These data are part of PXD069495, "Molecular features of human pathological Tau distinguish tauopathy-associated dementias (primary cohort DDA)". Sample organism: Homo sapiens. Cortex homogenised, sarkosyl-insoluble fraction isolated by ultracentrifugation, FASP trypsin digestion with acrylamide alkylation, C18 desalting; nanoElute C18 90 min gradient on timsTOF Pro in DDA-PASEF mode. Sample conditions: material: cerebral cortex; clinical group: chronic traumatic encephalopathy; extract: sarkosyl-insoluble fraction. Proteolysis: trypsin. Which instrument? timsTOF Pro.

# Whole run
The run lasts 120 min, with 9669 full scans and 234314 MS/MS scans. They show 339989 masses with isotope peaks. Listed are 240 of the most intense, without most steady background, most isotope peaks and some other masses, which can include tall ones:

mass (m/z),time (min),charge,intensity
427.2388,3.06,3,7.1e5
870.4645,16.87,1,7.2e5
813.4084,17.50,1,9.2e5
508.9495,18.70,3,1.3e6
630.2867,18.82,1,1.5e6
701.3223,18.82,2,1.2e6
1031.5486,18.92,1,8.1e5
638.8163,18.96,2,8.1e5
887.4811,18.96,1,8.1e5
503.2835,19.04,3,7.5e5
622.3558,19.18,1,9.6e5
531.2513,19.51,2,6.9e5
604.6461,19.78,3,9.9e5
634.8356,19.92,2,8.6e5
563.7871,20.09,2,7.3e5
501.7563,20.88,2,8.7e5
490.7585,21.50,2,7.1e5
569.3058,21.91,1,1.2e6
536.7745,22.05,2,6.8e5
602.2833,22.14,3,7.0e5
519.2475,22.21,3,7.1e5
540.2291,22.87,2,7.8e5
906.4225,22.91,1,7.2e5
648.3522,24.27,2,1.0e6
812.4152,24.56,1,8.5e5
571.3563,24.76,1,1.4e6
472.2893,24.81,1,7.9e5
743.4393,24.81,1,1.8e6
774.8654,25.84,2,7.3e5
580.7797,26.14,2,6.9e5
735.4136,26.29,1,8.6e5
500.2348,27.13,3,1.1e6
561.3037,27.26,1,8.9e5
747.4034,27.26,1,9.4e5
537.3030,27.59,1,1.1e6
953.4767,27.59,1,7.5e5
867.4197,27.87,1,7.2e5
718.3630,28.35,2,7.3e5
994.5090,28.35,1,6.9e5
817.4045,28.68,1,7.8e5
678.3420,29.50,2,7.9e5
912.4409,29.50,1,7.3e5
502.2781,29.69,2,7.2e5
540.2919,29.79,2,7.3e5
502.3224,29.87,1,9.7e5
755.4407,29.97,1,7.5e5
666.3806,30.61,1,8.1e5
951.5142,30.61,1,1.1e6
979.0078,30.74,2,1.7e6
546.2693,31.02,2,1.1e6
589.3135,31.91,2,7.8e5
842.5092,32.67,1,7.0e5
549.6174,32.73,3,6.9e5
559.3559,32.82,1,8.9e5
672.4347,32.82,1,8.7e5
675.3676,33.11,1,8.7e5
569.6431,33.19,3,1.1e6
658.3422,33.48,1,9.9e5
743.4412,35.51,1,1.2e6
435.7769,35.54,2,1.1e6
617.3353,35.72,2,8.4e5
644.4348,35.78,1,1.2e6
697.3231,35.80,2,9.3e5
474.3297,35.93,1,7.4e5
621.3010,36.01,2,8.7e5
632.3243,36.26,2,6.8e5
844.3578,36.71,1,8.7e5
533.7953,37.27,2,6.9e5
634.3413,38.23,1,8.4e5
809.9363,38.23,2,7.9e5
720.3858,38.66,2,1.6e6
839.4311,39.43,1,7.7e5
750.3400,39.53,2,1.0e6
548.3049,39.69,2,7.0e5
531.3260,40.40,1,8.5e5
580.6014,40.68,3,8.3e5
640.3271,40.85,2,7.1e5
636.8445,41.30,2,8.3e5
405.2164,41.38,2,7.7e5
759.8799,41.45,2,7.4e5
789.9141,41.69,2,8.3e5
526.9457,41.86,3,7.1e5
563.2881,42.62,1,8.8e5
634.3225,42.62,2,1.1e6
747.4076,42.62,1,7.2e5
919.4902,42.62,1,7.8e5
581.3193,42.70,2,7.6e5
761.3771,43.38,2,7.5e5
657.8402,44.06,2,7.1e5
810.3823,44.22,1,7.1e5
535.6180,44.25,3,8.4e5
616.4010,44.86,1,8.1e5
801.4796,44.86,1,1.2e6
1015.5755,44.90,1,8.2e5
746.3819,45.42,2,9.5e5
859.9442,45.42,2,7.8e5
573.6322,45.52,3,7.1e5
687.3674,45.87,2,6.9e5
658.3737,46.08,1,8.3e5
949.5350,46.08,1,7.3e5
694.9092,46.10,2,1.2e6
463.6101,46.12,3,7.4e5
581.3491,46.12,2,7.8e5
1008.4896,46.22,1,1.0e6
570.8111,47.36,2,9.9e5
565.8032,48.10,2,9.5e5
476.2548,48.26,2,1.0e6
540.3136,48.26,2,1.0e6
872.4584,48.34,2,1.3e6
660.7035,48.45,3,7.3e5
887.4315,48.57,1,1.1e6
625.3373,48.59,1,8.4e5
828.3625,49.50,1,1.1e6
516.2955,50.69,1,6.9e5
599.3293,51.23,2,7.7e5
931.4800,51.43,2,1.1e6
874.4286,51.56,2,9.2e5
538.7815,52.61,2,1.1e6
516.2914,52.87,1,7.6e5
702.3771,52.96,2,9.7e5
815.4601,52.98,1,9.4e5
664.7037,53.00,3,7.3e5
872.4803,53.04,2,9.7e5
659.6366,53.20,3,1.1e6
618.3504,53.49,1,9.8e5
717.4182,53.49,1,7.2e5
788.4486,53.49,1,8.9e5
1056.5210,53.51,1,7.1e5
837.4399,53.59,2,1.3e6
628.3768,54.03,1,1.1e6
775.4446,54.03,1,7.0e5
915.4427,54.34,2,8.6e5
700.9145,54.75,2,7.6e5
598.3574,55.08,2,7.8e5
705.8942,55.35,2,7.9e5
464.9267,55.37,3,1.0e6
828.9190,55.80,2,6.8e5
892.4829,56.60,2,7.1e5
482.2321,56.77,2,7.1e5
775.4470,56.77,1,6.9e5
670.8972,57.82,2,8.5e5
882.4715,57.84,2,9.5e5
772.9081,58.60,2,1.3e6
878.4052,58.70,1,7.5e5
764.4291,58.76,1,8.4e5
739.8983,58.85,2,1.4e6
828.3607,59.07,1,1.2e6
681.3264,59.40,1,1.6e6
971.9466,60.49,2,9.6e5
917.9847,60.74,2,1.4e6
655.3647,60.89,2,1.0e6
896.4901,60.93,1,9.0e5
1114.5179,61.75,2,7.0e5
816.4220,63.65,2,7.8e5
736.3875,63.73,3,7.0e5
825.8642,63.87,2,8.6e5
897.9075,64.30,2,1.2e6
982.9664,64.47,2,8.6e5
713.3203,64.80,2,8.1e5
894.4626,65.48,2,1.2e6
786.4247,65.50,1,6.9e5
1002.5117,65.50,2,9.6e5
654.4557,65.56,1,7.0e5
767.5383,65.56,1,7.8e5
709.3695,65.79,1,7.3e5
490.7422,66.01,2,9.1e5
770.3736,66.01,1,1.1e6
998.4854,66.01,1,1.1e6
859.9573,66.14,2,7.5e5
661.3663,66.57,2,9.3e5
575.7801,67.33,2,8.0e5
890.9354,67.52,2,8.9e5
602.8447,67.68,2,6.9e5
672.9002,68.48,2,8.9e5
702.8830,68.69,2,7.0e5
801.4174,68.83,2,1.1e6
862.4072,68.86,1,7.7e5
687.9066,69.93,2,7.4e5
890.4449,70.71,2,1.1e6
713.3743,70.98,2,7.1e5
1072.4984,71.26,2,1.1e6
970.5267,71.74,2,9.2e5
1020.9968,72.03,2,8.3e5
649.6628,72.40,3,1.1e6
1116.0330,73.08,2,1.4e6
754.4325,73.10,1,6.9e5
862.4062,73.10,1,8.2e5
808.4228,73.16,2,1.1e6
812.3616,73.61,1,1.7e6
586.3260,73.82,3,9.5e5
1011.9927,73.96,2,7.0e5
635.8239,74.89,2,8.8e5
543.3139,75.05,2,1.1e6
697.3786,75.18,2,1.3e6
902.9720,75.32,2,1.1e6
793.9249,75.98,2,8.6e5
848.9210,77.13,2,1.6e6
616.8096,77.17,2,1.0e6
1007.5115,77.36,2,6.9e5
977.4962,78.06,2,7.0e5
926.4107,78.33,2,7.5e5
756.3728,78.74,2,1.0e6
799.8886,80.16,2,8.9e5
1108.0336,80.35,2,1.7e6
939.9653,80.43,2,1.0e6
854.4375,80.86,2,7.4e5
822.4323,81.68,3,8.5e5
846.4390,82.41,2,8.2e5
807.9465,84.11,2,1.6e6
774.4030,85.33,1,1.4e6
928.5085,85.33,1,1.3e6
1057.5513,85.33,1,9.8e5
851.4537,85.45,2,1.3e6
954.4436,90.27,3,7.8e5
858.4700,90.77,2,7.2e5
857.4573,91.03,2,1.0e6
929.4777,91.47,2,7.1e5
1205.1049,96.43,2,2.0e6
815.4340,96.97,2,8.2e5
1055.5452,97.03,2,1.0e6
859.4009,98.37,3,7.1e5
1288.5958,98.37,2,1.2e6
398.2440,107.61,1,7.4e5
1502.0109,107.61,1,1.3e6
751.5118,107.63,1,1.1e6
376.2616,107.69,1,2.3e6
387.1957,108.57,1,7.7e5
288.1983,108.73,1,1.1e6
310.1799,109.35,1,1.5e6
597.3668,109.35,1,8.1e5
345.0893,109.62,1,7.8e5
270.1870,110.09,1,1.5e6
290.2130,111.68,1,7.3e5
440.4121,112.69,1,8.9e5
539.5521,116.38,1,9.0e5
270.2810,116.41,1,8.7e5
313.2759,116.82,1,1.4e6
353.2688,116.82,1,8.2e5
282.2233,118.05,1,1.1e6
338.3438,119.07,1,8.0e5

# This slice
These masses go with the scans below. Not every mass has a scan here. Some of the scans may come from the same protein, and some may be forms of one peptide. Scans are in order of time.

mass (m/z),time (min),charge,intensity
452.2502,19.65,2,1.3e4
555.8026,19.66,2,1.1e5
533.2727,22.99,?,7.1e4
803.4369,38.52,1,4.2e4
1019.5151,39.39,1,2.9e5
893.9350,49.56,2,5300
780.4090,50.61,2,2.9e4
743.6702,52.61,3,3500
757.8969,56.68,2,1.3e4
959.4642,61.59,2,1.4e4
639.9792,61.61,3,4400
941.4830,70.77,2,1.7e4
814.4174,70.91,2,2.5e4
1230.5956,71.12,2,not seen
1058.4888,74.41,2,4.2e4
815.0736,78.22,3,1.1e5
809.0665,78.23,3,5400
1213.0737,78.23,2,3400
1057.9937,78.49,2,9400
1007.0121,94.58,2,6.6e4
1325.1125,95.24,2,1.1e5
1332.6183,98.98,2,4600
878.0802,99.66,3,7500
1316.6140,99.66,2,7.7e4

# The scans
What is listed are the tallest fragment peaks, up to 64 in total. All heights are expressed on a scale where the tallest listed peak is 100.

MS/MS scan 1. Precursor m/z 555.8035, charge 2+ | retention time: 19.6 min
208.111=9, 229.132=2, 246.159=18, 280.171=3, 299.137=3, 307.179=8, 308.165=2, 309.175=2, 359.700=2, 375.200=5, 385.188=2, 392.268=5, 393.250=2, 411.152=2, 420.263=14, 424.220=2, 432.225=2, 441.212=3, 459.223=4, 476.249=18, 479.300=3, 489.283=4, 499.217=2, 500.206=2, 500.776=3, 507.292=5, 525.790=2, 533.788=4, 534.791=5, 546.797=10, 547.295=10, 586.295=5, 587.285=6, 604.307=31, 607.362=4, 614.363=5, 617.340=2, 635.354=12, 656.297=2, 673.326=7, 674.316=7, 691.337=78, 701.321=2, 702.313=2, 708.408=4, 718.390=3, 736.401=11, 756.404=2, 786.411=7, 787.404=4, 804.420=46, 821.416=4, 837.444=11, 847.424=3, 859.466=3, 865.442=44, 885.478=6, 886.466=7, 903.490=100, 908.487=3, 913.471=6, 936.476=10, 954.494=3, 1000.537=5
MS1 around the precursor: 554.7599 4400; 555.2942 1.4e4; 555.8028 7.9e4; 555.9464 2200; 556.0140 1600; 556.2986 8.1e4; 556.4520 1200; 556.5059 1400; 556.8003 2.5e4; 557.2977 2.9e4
Fragment matches: none
Candidate sequences: unassigned

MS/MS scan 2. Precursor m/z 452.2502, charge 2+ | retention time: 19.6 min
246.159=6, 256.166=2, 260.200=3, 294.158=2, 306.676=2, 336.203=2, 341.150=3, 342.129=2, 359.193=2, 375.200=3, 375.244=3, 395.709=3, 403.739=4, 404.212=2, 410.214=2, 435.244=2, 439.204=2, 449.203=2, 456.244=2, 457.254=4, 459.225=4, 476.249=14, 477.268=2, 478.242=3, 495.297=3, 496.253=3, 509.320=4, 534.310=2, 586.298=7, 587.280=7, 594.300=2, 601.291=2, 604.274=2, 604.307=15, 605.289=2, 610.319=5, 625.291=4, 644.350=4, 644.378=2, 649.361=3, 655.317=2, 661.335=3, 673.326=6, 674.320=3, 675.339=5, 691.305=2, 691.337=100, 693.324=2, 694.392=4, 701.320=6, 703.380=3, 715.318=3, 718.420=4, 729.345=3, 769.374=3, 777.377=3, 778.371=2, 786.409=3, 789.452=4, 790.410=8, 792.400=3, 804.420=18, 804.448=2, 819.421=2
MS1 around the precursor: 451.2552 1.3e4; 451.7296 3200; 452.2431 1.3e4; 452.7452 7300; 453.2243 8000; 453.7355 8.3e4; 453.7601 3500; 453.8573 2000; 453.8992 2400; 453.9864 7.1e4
Fragment matches: 246.159 (y2 +AR), 375.200 (y3 +E), 476.249 (y4 +T), 604.307 (y5 +Q), 691.337 (y6 +S), 804.420 (y7 +L), 459.225 (y4-NH3), 586.298 (y5-H2O), 587.280 (y5-NH3), 673.326 (y6-H2O), 674.320 (y6-NH3), 786.409 (y7-H2O)
Candidate sequences:
* VLSQTEAR	firm, 99%
Source protein: Proteasome subunit beta type-4 (PSMB4, P28070)

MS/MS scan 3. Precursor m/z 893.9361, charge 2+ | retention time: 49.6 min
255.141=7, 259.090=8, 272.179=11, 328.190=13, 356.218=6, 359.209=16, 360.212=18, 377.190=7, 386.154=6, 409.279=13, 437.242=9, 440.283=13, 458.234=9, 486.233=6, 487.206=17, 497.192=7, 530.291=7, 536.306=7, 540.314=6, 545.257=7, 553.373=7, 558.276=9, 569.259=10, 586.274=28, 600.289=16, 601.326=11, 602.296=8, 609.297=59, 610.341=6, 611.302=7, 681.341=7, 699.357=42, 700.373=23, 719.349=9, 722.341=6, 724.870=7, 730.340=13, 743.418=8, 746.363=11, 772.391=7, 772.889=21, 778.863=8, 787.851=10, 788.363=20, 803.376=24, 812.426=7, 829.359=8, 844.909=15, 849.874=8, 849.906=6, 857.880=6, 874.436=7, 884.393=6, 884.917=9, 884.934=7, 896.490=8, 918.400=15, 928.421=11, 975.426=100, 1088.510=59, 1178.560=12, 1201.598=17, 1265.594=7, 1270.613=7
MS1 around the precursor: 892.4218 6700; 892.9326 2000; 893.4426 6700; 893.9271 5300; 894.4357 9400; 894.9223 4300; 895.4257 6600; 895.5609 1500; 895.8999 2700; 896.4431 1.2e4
Fragment matches: 359.209 (y3 +SPR), 609.297 (y5 +SY), 746.363 (y6 +H), 803.376 (y7 +G), 918.400 (y8 +D), 975.426 (y9 +G), 1088.510 (y10 +L), 1201.598 (y11 +L), 730.340 (y13^2 +EE), 787.851 (y14^2 +D), 328.190 (b3 +VID), 586.274 (b5 +EE), 699.357 (b6 +L), 812.426 (b7 +L), 1178.560 (b11), 1265.594 (b12 +S), 255.141 (y2-NH3), 778.863 (y14-H2O^2), 681.341 (b6-H2O), 558.276 (a5), 884.934 (parent-H2O^2), 259.090 (int EE), 356.218 (int ELL)
Candidate sequences:
* VIDEELLGDGHSYSPR	firm, 99%
Source protein: Proteasome subunit beta type-4 (PSMB4, P28070)

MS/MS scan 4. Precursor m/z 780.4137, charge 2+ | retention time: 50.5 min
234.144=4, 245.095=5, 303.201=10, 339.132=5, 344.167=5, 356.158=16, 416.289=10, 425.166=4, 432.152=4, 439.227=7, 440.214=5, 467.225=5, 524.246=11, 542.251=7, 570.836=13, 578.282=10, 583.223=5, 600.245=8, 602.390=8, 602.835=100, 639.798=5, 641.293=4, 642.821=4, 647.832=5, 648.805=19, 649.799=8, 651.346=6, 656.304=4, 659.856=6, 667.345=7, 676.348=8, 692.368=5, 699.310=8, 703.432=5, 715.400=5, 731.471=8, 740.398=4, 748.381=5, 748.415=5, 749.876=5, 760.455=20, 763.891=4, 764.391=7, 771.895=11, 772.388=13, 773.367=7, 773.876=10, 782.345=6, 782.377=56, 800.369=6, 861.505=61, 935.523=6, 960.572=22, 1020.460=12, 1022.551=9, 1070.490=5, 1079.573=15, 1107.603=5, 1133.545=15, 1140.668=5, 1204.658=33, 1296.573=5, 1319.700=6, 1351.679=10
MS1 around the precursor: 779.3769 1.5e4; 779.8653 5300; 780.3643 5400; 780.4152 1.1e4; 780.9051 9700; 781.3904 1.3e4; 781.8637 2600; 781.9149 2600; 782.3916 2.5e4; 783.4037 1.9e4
Fragment matches: 303.201 (y3 +GVK), 416.289 (y4 +L), 602.390 (y6 +SV), 703.432 (y7 +T), 760.455 (y8 +G), 861.505 (y9 +T), 960.572 (y10 +V), 600.245 (b5), 699.310 (b6 +V), 800.369 (b7 +T), 583.223 (b5-NH3), 782.345 (b7-H2O), 771.895 (parent-NH3^2)
Candidate sequences:
* (fo)-TQNPMVTGTSVLGVK	fair, 70%
* T(fo)QNPMVTGTSVLGVK	speculative, 5%
Source protein: Proteasome subunit beta type-4 (PSMB4, P28070), if the peptide is right

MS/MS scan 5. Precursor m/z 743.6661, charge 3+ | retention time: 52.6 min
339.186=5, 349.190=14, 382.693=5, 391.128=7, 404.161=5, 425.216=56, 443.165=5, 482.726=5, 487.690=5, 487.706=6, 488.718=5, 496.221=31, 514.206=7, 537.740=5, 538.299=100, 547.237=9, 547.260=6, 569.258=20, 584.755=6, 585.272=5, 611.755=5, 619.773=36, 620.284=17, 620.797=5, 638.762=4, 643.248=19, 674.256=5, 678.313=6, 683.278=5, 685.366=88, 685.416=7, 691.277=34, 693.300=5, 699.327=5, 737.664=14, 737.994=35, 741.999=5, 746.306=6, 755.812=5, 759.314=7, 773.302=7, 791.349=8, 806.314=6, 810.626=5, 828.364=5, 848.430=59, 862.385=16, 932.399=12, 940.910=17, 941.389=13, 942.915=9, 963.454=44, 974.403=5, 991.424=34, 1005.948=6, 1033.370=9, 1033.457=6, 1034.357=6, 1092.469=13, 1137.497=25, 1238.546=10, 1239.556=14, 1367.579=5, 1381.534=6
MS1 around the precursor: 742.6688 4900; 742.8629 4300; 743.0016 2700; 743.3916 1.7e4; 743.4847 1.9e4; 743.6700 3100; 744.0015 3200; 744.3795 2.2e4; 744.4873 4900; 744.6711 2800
Fragment matches: 425.216 (y3 +SYR), 538.299 (y4 +L), 685.366 (y5 +F), 848.430 (y6 +Y), 963.454 (y7 +D), 1137.497 (y8 +C(pam)), 569.258 (y8^2), 1238.546 (y9 +T), 619.773 (y9^2), 1367.579 (y10 +E), 940.910 (y15^2), 1033.457 (y17^2 +GK), 349.190 (b3 +YGK), 791.349 (b7), 862.385 (b8 +A), 991.424 (b9 +E), 496.221 (b9^2), 1092.469 (b10 +T), 1381.534 (b12 +C(pam)D), 691.277 (b12^2), 932.399 (y15-NH3^2), 974.403 (b9-NH3), 487.706 (b9-NH3^2), 537.740 (b10-H2O^2), 737.664 (parent-H2O^3), 737.994 (parent-NH3^3), 391.128 (int TC(pam)D), 514.206 (int PGC(pam)NA), 643.248 (int PGC(pam)NAE), 1239.556 (y9+i)
Candidate sequences:
* YGKPGC(pam)NAETC(pam)DYFLSYR	firm, 99%
Source protein: DOMON domain-containing protein FRRS1L (FRRS1L, Q9P0K9)

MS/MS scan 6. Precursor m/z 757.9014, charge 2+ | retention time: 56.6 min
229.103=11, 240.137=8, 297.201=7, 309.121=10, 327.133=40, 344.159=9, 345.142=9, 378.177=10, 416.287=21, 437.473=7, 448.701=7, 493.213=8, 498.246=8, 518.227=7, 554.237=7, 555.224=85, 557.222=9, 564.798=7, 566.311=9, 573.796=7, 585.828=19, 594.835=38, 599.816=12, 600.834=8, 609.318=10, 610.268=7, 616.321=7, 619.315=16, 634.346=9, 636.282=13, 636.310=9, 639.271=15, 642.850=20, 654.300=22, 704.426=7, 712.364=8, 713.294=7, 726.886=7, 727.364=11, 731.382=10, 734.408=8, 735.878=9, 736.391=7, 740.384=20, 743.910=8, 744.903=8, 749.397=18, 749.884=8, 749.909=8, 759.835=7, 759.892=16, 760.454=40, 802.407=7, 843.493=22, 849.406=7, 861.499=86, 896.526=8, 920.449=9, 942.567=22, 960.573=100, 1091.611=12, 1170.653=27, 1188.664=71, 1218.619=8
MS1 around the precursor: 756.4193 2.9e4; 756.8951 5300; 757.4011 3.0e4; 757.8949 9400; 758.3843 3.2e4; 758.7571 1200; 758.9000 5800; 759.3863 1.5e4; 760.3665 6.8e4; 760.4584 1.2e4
Fragment matches: 416.287 (y4), 760.454 (y8), 861.499 (y9 +T), 960.573 (y10 +V), 1091.611 (y11 +M), 1188.664 (y12 +P), 594.835 (y12^2), 327.133 (b3 +TQN(-nh3)), 555.224 (b5 +PM), 843.493 (y9-H2O), 942.567 (y10-H2O), 1170.653 (y12-H2O), 585.828 (y12-H2O^2), 634.346 (y13-H2O^2), 309.121 (b3-H2O), 636.282 (b6-H2O)
Candidate sequences:
* TQN(-nh3)PMVTGTSVLGVK	speculative, 25%
* TQ(-nh3)NPMVTGTSVLGVK	speculative, 15%
Source protein: Proteasome subunit beta type-4 (PSMB4, P28070), if the peptide is right

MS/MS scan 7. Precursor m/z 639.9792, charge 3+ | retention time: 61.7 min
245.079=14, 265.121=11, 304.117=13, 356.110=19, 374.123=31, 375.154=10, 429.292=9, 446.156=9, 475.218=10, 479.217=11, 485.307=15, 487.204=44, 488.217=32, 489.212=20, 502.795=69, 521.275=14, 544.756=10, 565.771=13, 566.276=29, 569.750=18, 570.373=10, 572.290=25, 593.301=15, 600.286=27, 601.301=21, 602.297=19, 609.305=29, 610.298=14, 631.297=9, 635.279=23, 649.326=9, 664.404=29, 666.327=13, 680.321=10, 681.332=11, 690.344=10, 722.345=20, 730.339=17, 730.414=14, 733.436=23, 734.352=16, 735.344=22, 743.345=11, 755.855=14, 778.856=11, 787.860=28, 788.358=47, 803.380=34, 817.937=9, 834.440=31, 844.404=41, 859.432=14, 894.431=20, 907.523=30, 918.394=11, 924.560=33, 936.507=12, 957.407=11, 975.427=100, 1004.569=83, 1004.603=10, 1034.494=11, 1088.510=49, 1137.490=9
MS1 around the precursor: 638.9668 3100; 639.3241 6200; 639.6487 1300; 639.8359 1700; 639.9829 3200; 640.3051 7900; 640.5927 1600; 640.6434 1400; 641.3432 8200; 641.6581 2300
Compared with scan 3, the neutral mass is about 131.06 Da heavier. Shared peaks include that scan's y5, y7, y8, y9, y10, y13^2 and y14^2.
Fragment matches: 609.305 (y5), 803.380 (y7 +GH), 918.394 (y8 +D), 975.427 (y9 +G), 488.217 (y9^2), 1088.510 (y10 +L), 544.756 (y10^2), 601.301 (y11^2 +L), 730.339 (y13^2 +EE), 787.860 (y14^2 +D), 844.404 (y15^2 +I), 957.407 (y9-H2O), 479.217 (y9-H2O^2), 778.856 (y14-H2O^2), 487.204 (int IDEE), 788.358 (y14^2+i)
Candidate sequences:
* MVIDEELLGDGHSYSPR	firm, 99%
Source protein: Proteasome subunit beta type-4 (PSMB4, P28070)

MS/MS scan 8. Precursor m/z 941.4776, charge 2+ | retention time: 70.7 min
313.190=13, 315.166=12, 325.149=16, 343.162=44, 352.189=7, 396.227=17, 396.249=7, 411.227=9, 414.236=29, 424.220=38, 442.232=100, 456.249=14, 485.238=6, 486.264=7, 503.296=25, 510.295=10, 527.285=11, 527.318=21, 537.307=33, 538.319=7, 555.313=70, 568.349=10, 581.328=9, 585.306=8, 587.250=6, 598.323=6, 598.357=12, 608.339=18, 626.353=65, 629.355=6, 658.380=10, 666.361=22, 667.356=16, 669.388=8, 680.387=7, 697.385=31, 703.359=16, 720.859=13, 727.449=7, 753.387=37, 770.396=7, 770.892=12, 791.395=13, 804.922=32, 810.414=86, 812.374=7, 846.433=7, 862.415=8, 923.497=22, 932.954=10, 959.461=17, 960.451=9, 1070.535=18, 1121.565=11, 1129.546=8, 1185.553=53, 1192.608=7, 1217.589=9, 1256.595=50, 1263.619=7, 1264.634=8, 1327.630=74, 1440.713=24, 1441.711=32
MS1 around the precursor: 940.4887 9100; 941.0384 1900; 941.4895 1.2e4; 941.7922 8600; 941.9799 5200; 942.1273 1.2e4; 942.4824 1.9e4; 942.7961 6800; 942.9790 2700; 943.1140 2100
Fragment matches: 503.296 (y5), 666.361 (y6 +Y), 753.387 (y7 +S), 810.414 (y8 +G), 923.497 (y9 +L), 1070.535 (y10 +M(ox)), 1185.553 (y11 +D), 1256.595 (y12 +A), 1327.630 (y13 +A), 1440.713 (y14 +I), 720.859 (y14^2), 770.396 (y15^2 +V), 343.162 (b4), 442.232 (b5 +V), 555.313 (b6 +I), 626.353 (b7 +A), 697.385 (b8 +A), 959.461 (b10 +DM(ox)), 1129.546 (b12 +LG), 486.264 (y5-NH3), 1121.565 (y11-CH4SO), 325.149 (b4-H2O), 424.220 (b5-H2O), 537.307 (b6-H2O), 608.339 (b7-H2O), 315.166 (a4), 414.236 (a5), 527.318 (a6), 598.357 (a7), 932.954 (parent-NH3^2), 313.190 (int GGVV), 770.892 (y15^2+i), 1441.711 (y14+i)
Candidate sequences:
* EGGVVIAADM(ox)LGSYGSLAR	firm, 99%
Source protein: Proteasome subunit beta type-4 (PSMB4, P28070)

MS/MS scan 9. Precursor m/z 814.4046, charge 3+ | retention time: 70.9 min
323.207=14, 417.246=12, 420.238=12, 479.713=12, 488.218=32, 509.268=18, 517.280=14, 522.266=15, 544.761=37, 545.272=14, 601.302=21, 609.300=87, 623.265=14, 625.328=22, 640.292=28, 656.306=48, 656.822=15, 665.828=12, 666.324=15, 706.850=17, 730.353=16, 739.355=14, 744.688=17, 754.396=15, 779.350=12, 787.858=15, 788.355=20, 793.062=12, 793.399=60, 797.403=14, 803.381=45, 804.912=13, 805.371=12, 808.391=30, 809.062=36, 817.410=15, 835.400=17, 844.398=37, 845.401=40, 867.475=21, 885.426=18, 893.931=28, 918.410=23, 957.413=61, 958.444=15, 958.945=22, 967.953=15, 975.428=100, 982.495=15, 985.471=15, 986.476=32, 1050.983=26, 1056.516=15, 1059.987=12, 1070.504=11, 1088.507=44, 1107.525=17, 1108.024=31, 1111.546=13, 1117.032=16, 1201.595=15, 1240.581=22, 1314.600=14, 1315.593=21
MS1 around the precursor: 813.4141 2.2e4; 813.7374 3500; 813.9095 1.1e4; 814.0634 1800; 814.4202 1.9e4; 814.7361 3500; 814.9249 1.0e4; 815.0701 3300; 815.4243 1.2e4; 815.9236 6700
Fragment matches: none
Candidate sequences: unidentified

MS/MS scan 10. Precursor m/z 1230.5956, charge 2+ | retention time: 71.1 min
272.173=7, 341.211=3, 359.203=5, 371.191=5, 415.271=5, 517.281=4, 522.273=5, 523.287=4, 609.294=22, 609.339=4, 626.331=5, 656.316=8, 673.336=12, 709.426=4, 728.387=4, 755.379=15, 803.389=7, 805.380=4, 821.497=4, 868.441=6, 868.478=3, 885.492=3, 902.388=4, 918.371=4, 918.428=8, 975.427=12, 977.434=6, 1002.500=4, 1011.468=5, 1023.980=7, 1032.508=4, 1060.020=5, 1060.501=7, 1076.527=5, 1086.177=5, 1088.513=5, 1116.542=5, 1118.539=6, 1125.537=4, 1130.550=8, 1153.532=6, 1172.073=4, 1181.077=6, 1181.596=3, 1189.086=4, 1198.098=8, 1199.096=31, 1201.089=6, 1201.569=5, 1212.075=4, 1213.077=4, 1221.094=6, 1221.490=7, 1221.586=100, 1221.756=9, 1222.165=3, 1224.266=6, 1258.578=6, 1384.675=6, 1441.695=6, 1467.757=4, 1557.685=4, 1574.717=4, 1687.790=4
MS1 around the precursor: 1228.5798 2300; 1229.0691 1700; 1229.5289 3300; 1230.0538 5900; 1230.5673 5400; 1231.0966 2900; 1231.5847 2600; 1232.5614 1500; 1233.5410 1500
Fragment matches: 272.173 (y2 +PR), 359.203 (y3 +S), 522.273 (y4 +Y), 609.294 (y5 +S), 803.389 (y7 +GH), 975.427 (y9 +GD), 1088.513 (y10 +L), 1574.717 (y14), 1687.790 (y15 +I), 1116.542 (y20^2), 673.336 (b6), 885.492 (b8 +VI), 1258.578 (b11 +DEE), 1441.695 (y13-H2O), 1557.685 (y14-NH3), 609.339 (b6-CH4SO), 656.316 (b6-NH3), 755.379 (b7-NH3), 821.497 (b8-CH4SO), 1467.757 (b13-NH3), 1198.098 (parent-CH4SO^2), 1221.094 (parent-H2O^2), 1221.586 (parent-NH3^2)
Candidate sequences:
* QVLGQM(ox)VIDEELLGDGHSYSPR with an M+1 precursor	good, 85%
Source protein: Proteasome subunit beta type-4 (PSMB4, P28070)

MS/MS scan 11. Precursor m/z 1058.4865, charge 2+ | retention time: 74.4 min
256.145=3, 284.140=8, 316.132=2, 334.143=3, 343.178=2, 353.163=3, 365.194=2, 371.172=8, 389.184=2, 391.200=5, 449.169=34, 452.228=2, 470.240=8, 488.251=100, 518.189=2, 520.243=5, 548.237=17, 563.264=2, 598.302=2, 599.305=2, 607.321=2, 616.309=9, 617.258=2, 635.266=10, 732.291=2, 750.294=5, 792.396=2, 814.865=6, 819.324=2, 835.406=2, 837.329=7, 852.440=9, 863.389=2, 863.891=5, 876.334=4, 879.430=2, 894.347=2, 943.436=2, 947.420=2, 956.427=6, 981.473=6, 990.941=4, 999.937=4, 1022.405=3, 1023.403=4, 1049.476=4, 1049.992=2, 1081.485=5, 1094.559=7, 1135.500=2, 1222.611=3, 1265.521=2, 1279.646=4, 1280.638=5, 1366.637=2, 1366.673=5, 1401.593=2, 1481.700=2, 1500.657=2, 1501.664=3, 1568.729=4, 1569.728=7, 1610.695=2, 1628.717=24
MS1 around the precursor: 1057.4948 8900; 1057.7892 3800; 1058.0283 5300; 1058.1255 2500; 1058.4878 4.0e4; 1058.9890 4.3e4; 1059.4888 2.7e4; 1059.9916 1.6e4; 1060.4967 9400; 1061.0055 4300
Fragment matches: none
Candidate sequences: unassigned

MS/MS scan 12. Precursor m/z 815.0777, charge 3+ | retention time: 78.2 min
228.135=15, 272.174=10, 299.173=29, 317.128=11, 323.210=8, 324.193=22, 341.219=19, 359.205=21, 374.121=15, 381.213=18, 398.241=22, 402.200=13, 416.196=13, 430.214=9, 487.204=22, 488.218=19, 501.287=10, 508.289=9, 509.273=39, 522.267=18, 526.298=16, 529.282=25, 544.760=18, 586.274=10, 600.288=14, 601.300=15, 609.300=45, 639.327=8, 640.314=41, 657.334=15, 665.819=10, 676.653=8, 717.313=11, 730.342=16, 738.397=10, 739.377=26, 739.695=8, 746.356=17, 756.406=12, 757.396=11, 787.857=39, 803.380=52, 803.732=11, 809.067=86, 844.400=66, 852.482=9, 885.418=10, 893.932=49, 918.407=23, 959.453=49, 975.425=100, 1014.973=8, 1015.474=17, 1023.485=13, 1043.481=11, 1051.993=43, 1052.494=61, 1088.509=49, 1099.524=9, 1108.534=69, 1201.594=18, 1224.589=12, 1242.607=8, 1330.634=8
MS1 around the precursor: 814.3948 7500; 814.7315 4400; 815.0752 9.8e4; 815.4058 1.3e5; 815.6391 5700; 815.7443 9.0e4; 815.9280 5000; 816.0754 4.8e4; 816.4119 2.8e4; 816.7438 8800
Compared with scan 7, this peptide measures about 525.30 Da heavier. Shared peaks include that scan's y9, y9^2, y10, y10^2, y11^2, y13^2, y14^2 and y15^2.
Fragment matches: 272.174 (y2 +PR), 359.205 (y3 +S), 522.267 (y4 +Y), 609.300 (y5 +S), 746.356 (y6 +H), 803.380 (y7 +G), 402.200 (y7^2), 918.407 (y8 +D), 975.425 (y9 +G), 488.218 (y9^2), 1088.509 (y10 +L), 544.760 (y10^2), 1201.594 (y11 +L), 601.300 (y11^2), 1330.634 (y12 +E), 665.819 (y12^2), 730.342 (y13^2 +E), 787.857 (y14^2 +D), 844.400 (y15^2 +I), 893.932 (y16^2 +V), 959.453 (y17^2 +M), 1023.485 (y18^2 +Q), 1051.993 (y19^2 +G), 1108.534 (y20^2 +L), 228.135 (b2 +QV), 341.219 (b3 +L), 398.241 (b4 +G), 526.298 (b5 +Q), 657.334 (b6 +M), 756.406 (b7 +V), 1242.607 (b11), 885.418 (y16-NH3^2), 1014.973 (y18-NH3^2), 1043.481 (y19-NH3^2), 1099.524 (y20-H2O^2), 323.210 (b3-H2O), 324.193 (b3-NH3), 381.213 (b4-NH3), 508.289 (b5-H2O), 509.273 (b5-NH3), 639.327 (b6-H2O), 640.314 (b6-NH3), 738.397 (b7-H2O), 739.377 (b7-NH3), 1224.589 (b11-H2O), 809.067 (parent-H2O^3), 299.173 (int LGQ), 317.128 (int GQM), 374.121 (int DEE), 416.196 (int GQMV), 430.214 (int LGQM), 487.204 (int IDEE), 1015.474 (y18-NH3^2+i), 1052.494 (y19^2+i)
Candidate sequences:
* QVLGQMVIDEELLGDGHSYSPR	firm, 99%
Source protein: Proteasome subunit beta type-4 (PSMB4, P28070)

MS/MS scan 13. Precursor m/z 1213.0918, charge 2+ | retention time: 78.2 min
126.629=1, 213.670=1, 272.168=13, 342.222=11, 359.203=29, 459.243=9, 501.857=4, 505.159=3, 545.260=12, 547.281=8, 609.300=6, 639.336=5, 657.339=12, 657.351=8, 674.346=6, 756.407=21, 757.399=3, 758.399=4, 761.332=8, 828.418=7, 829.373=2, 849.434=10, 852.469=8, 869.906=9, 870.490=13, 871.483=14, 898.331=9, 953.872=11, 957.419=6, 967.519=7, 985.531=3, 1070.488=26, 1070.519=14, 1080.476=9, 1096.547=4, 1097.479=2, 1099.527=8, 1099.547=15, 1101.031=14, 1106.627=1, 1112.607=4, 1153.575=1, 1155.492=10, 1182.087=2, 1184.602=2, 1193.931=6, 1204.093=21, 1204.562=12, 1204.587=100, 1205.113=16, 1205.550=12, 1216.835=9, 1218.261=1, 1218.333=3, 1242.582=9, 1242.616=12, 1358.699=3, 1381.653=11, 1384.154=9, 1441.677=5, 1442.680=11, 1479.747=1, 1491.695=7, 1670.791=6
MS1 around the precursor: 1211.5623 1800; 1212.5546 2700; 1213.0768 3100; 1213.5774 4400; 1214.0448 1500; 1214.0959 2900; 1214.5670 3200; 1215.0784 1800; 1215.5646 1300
Fragment matches: 272.168 (y2 +PR), 359.203 (y3 +S), 609.300 (y5 +SY), 957.419 (y9), 1070.488 (y10 +L), 1441.677 (y13 +EEL), 1099.527 (y20^2), 657.339 (b6), 756.407 (b7 +V), 1242.616 (b11), 639.336 (b6-H2O), 852.469 (b8-NH3), 1096.547 (b10-NH3), 1204.093 (parent-H2O^2), 1204.587 (parent-NH3^2)
Candidate sequences:
* QVLGQMVIDEELLGD(-h2o)GHSYSPR	speculative, 35%
Source protein: Proteasome subunit beta type-4 (PSMB4, P28070), if the peptide is right

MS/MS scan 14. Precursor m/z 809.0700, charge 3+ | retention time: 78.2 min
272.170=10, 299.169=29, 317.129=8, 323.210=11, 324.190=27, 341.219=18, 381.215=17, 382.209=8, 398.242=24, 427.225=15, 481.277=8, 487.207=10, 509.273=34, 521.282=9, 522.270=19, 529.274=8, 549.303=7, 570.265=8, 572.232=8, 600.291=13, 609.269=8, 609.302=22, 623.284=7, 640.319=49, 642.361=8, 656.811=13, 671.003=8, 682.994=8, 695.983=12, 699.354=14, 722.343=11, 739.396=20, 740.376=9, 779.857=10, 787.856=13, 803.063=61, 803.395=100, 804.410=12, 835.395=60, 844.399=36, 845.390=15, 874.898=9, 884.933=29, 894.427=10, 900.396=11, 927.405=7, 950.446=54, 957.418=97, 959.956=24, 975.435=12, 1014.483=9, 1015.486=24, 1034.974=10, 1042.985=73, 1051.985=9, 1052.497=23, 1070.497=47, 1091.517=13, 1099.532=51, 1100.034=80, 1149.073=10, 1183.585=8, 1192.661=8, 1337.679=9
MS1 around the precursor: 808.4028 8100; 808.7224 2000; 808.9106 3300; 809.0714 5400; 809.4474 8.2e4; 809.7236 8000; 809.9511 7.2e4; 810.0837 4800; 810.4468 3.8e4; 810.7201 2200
Fragment matches: none
Candidate sequences: none found

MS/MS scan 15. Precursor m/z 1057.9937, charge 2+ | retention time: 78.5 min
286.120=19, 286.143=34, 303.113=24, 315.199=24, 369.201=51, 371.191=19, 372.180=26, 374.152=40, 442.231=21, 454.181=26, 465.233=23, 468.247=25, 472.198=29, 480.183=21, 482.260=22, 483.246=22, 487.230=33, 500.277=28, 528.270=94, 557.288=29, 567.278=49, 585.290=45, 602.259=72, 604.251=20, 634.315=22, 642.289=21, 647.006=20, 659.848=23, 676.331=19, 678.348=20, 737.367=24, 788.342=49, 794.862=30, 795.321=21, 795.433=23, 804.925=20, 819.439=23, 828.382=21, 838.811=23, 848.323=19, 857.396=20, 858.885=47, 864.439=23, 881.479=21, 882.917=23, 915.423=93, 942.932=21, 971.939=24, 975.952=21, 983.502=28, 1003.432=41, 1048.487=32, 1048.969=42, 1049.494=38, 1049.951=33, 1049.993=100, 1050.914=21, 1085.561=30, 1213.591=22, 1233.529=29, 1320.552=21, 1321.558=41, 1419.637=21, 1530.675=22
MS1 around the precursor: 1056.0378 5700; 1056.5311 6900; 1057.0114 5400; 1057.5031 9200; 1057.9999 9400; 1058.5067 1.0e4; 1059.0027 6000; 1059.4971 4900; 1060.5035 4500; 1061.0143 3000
Fragment matches: 303.113 (y2 +HM(ox)), 374.152 (y3 +A), 487.230 (y4 +I), 602.259 (y5 +D), 788.342 (y6 +W), 1003.432 (y8 +TN), 1233.529 (y10 +TE), 1320.552 (y11 +S), 1530.675 (y13 +PL), 858.885 (y15^2 +EG), 915.423 (y16^2 +I), 286.143 (b3 +GVE), 528.270 (b5 +IE), 585.290 (b6 +G), 795.433 (b8 +PL), 983.502 (b10 +ST), 1213.591 (b12 +ET), 567.278 (b6-H2O), 864.439 (b9-H2O), 1048.969 (parent-H2O^2), 1049.494 (parent-NH3^2), 372.180 (int EIE)
Candidate sequences:
* GVEIEGPLSTETNWDIAHM(ox)	good, 95%
Source protein: Proteasome subunit beta type-4 (PSMB4, P28070)

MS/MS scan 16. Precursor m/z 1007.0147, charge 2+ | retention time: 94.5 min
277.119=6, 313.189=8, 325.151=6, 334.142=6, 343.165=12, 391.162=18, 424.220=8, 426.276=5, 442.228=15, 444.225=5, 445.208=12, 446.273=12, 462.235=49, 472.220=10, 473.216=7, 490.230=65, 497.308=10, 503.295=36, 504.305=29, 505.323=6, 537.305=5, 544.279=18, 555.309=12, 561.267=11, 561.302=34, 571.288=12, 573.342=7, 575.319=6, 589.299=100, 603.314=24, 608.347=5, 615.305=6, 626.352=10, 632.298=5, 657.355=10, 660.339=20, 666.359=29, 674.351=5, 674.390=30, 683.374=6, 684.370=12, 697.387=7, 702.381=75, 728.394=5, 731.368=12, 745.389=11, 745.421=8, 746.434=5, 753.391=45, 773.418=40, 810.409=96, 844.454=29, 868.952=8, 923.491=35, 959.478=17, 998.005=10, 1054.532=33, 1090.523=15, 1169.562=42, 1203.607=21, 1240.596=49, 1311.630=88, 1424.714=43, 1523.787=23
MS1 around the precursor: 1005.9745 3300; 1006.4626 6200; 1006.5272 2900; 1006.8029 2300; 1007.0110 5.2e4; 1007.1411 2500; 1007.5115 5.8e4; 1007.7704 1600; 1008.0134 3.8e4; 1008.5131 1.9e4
Relative to scan 8, the neutral mass is about 131.07 Da heavier. The peaks in common include scan 8's y5, y6, y7, y8 and y9. Shifted by that mass: scan 8's b10 to 1090.523 (b11 here).
Fragment matches: 446.273 (y4), 503.295 (y5 +G), 666.359 (y6 +Y), 753.391 (y7 +S), 810.409 (y8 +G), 923.491 (y9 +L), 1054.532 (y10 +M), 1169.562 (y11 +D), 1240.596 (y12 +A), 1311.630 (y13 +A), 1424.714 (y14 +I), 1523.787 (y15 +V), 868.952 (y18^2 +GGV), 277.119 (b2 +FE), 334.142 (b3 +G), 391.162 (b4 +G), 490.230 (b5 +V), 589.299 (b6 +V), 702.381 (b7 +I), 773.418 (b8 +A), 844.454 (b9 +A), 959.478 (b10 +D), 1090.523 (b11 +M), 1203.607 (b12 +L), 472.220 (b5-H2O), 571.288 (b6-H2O), 684.370 (b7-H2O), 462.235 (a5), 561.302 (a6), 674.390 (a7), 745.421 (a8), 998.005 (parent-H2O^2), 313.189 (int GGVV)
Candidate sequences:
* FEGGVVIAADMLGSYGSLAR	firm, 99%
Source protein: Proteasome subunit beta type-4 (PSMB4, P28070)

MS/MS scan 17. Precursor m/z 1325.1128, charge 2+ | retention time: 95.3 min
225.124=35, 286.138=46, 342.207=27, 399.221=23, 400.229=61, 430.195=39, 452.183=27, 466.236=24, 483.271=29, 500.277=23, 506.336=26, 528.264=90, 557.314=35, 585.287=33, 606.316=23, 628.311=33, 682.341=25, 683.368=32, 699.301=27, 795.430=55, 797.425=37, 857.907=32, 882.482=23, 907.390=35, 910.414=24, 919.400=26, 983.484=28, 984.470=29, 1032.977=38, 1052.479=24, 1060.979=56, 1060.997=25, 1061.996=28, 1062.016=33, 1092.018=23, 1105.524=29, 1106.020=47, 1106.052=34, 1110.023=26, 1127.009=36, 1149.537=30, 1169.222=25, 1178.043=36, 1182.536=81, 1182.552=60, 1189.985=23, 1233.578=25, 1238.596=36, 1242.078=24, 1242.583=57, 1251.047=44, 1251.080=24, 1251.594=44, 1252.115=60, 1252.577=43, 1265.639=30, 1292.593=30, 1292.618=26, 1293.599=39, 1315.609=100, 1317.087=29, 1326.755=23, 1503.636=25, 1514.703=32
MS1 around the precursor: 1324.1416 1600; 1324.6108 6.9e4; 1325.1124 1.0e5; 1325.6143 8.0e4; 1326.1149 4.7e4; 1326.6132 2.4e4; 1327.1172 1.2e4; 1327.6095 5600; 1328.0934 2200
Against scan 15, this peptide measures about 534.24 Da heavier. The peaks in common include that scan's b3, b5, b6 and b8. Shifted by that mass, divided by the ion's charge: scan 15's y16^2 to 1182.536 (y21^2 here).
Fragment matches: 699.301 (y6), 907.390 (y8 +AH), 1032.977 (y18^2), 1182.536 (y21^2 +IEG), 286.138 (b3 +GVE), 399.221 (b4 +I), 528.264 (b5 +E), 585.287 (b6 +G), 682.341 (b7 +P), 795.430 (b8 +L), 1514.703 (b14), 1106.020 (b20^2), 1149.537 (b21^2 +S), 1178.043 (b22^2 +G), 1251.594 (b23^2 +F), 919.400 (y16-NH3^2), 1052.479 (y19-H2O^2), 1242.583 (b23-H2O^2)
Candidate sequences:
* GVEIEGPLSTETN(deam)WDIAHM(ox)ISGFE	fair, 70%
* GVEIEGPLSTETNWDIAHM(ox)ISGFE with an M+1 precursor	speculative, 15%
Source protein: Proteasome subunit beta type-4 (PSMB4, P28070)

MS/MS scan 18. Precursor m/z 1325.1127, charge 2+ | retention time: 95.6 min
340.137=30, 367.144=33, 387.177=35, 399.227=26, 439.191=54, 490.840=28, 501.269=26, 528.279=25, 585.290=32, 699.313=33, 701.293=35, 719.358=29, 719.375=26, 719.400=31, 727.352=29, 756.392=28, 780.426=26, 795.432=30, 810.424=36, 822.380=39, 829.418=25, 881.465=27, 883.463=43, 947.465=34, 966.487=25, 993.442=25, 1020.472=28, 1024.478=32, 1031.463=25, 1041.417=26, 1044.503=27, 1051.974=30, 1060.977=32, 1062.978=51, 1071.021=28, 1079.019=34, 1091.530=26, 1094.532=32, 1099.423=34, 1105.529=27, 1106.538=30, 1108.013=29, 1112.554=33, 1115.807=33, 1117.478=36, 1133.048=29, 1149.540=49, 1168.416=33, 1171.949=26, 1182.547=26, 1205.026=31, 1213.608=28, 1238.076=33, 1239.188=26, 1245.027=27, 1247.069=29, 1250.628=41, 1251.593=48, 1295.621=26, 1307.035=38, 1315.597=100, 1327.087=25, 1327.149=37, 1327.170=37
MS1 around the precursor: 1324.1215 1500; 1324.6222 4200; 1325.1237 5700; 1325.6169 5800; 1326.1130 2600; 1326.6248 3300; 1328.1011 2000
Relative to scan 15, the neutral mass is about 534.24 Da heavier. Shared peaks include that scan's b6, b8 and b12. Shifted by that mass, divided by the ion's charge: scan 15's y16^2 to 1182.547 (y21^2 here).
Fragment matches: 439.191 (y4), 699.313 (y6 +M(ox)I), 1182.547 (y21^2), 1247.069 (y22^2 +E), 399.227 (b4), 585.290 (b6 +EG), 795.432 (b8 +PL), 1112.554 (b11 +STE), 1213.608 (b12 +T), 1149.540 (b21^2), 1251.593 (b23^2 +GF), 1117.478 (y20-NH3^2), 1238.076 (y22-H2O^2), 1094.532 (b11-H2O)
Candidate sequences:
* GVEIEGPLSTETN(deam)WDIAHM(ox)ISGFE	tentative, 60%
* GVEIEGPLSTETNWDIAHM(ox)ISGFE with an M+1 precursor	speculative, 25%
Source protein: Proteasome subunit beta type-4 (PSMB4, P28070)

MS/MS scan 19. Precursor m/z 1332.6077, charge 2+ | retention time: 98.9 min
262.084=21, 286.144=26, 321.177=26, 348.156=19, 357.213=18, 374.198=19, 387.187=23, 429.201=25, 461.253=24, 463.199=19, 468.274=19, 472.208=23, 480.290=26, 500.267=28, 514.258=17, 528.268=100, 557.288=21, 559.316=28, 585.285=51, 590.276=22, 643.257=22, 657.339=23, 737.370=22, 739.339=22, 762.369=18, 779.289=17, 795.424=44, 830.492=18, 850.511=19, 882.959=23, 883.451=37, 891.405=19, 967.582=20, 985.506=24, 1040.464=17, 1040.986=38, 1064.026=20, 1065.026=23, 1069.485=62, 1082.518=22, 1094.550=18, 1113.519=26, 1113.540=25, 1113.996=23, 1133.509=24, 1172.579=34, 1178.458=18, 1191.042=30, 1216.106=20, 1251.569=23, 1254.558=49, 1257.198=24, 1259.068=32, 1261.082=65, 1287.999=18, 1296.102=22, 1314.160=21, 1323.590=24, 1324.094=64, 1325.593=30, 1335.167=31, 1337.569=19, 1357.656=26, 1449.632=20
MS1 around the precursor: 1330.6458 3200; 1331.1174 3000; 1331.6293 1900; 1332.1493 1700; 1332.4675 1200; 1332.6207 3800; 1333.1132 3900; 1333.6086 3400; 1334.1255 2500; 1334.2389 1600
Fragment matches: 891.405 (y8), 1337.569 (y11 +W(diox)DI), 1040.464 (y18^2), 1133.509 (y20^2 +EG), 1254.558 (y22^2 +EI), 286.144 (b3 +GVE), 528.268 (b5 +IE), 585.285 (b6 +G), 795.424 (b8 +PL), 1113.519 (b20^2), 1259.068 (b23^2 +SGF), 1094.550 (b11-H2O), 500.267 (a5), 557.288 (a6), 1323.590 (parent-H2O^2), 1324.094 (parent-NH3^2)
Candidate sequences:
* GVEIEGPLSTETNW(diox)DIAHMISGFE	speculative, 35%
Source protein: Proteasome subunit beta type-4 (PSMB4, P28070), if the peptide is right

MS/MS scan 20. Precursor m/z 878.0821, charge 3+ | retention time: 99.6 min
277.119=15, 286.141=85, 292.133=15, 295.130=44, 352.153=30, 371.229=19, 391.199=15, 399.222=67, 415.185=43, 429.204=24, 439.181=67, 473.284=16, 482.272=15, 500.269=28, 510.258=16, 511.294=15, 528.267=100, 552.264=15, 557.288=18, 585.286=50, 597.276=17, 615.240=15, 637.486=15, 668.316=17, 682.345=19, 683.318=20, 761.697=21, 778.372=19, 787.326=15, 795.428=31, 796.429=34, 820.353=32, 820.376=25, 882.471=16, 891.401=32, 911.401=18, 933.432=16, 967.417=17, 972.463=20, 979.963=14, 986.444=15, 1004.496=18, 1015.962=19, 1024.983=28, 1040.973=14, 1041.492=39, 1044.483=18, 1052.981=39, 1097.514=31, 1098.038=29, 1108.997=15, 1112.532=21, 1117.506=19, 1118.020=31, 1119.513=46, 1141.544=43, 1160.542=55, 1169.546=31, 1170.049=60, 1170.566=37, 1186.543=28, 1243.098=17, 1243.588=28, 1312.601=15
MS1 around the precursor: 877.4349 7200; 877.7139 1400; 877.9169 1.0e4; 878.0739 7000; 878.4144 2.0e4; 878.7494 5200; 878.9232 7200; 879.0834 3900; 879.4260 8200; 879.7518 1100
Compared with scan 15, the neutral mass is about 517.25 Da heavier. Shared peaks include that scan's b3, b5, b6 and b8. Shifted by that mass, divided by the ion's charge: that scan's y2 to 820.376 (y7 here), y3 to 891.401 (y8 here), y4 to 1004.496 (y9 here), y5 to 1119.513 (y10 here), y15^2 to 1117.506 (y20^2 here).
Fragment matches: 295.130 (y2 +FE), 352.153 (y3 +G), 439.181 (y4 +S), 552.264 (y5 +I), 683.318 (y6 +M), 820.376 (y7 +H), 891.401 (y8 +A), 1004.496 (y9 +I), 1119.513 (y10 +D), 1052.981 (y19^2), 1117.506 (y20^2 +E), 286.141 (b3 +GVE), 399.222 (b4 +I), 528.267 (b5 +E), 585.286 (b6 +G), 682.345 (b7 +P), 795.428 (b8 +L), 882.471 (b9 +S), 1112.532 (b11 +TE), 1040.973 (b19^2), 1097.514 (b20^2 +I), 1169.546 (b22^2 +SG), 1243.098 (b23^2 +F), 277.119 (y2-H2O), 967.417 (y17-NH3^2), 1015.962 (y18-NH3^2), 1044.483 (y19-NH3^2), 1108.997 (y20-NH3^2), 510.258 (b5-H2O), 1160.542 (b22-H2O^2), 371.229 (a4), 500.269 (a5), 1170.049 (b22^2+i)
Candidate sequences:
* GVEIEGPLSTETNWDIAHMISGFE	firm, 99%
Source protein: Proteasome subunit beta type-4 (PSMB4, P28070)

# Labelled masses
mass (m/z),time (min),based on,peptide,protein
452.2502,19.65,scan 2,VLSQTEAR,PSMB4
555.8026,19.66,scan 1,unknown,-
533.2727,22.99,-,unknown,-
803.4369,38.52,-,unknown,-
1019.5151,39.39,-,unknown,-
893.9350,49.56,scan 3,VIDEELLGDGHSYSPR,PSMB4
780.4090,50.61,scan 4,(fo)-TQNPMVTGTSVLGVK (uncertain),"PSMB4, if the peptide is right"
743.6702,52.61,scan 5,YGKPGC(pam)NAETC(pam)DYFLSYR,FRRS1L
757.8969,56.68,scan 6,TQN(-nh3)PMVTGTSVLGVK (only a guess),"PSMB4, if the peptide is right"
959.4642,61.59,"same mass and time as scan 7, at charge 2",MVIDEELLGDGHSYSPR,PSMB4
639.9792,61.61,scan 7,MVIDEELLGDGHSYSPR,PSMB4
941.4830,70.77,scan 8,EGGVVIAADM(ox)LGSYGSLAR,PSMB4
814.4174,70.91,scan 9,unknown,-
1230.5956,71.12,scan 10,QVLGQM(ox)VIDEELLGDGHSYSPR with an M+1 precursor,PSMB4
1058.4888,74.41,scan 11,unknown,-
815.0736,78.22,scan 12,QVLGQMVIDEELLGDGHSYSPR,PSMB4
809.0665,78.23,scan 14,unknown,-
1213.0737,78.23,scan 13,QVLGQMVIDEELLGD(-h2o)GHSYSPR (only a guess),"PSMB4, if the peptide is right"
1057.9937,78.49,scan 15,GVEIEGPLSTETNWDIAHM(ox),PSMB4
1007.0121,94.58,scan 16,FEGGVVIAADMLGSYGSLAR,PSMB4
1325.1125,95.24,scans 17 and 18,GVEIEGPLSTETN(deam)WDIAHM(ox)ISGFE (uncertain),PSMB4
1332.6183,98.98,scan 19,GVEIEGPLSTETNW(diox)DIAHMISGFE (only a guess),"PSMB4, if the peptide is right"
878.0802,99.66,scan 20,GVEIEGPLSTETNWDIAHMISGFE,PSMB4
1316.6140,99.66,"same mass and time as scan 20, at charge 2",GVEIEGPLSTETNWDIAHMISGFE,PSMB4

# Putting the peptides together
- Scans 2, 3, 7, 8, 10, 12, 15, 16, 17, 18 and 20: 8 peptides of Proteasome subunit beta type-4 (PSMB4, P28070). These scans cover residues 61-80, 110-131, 204-211 and 241-264 of its 264 residues. Scans 4, 6, 13 and 19 may belong here too.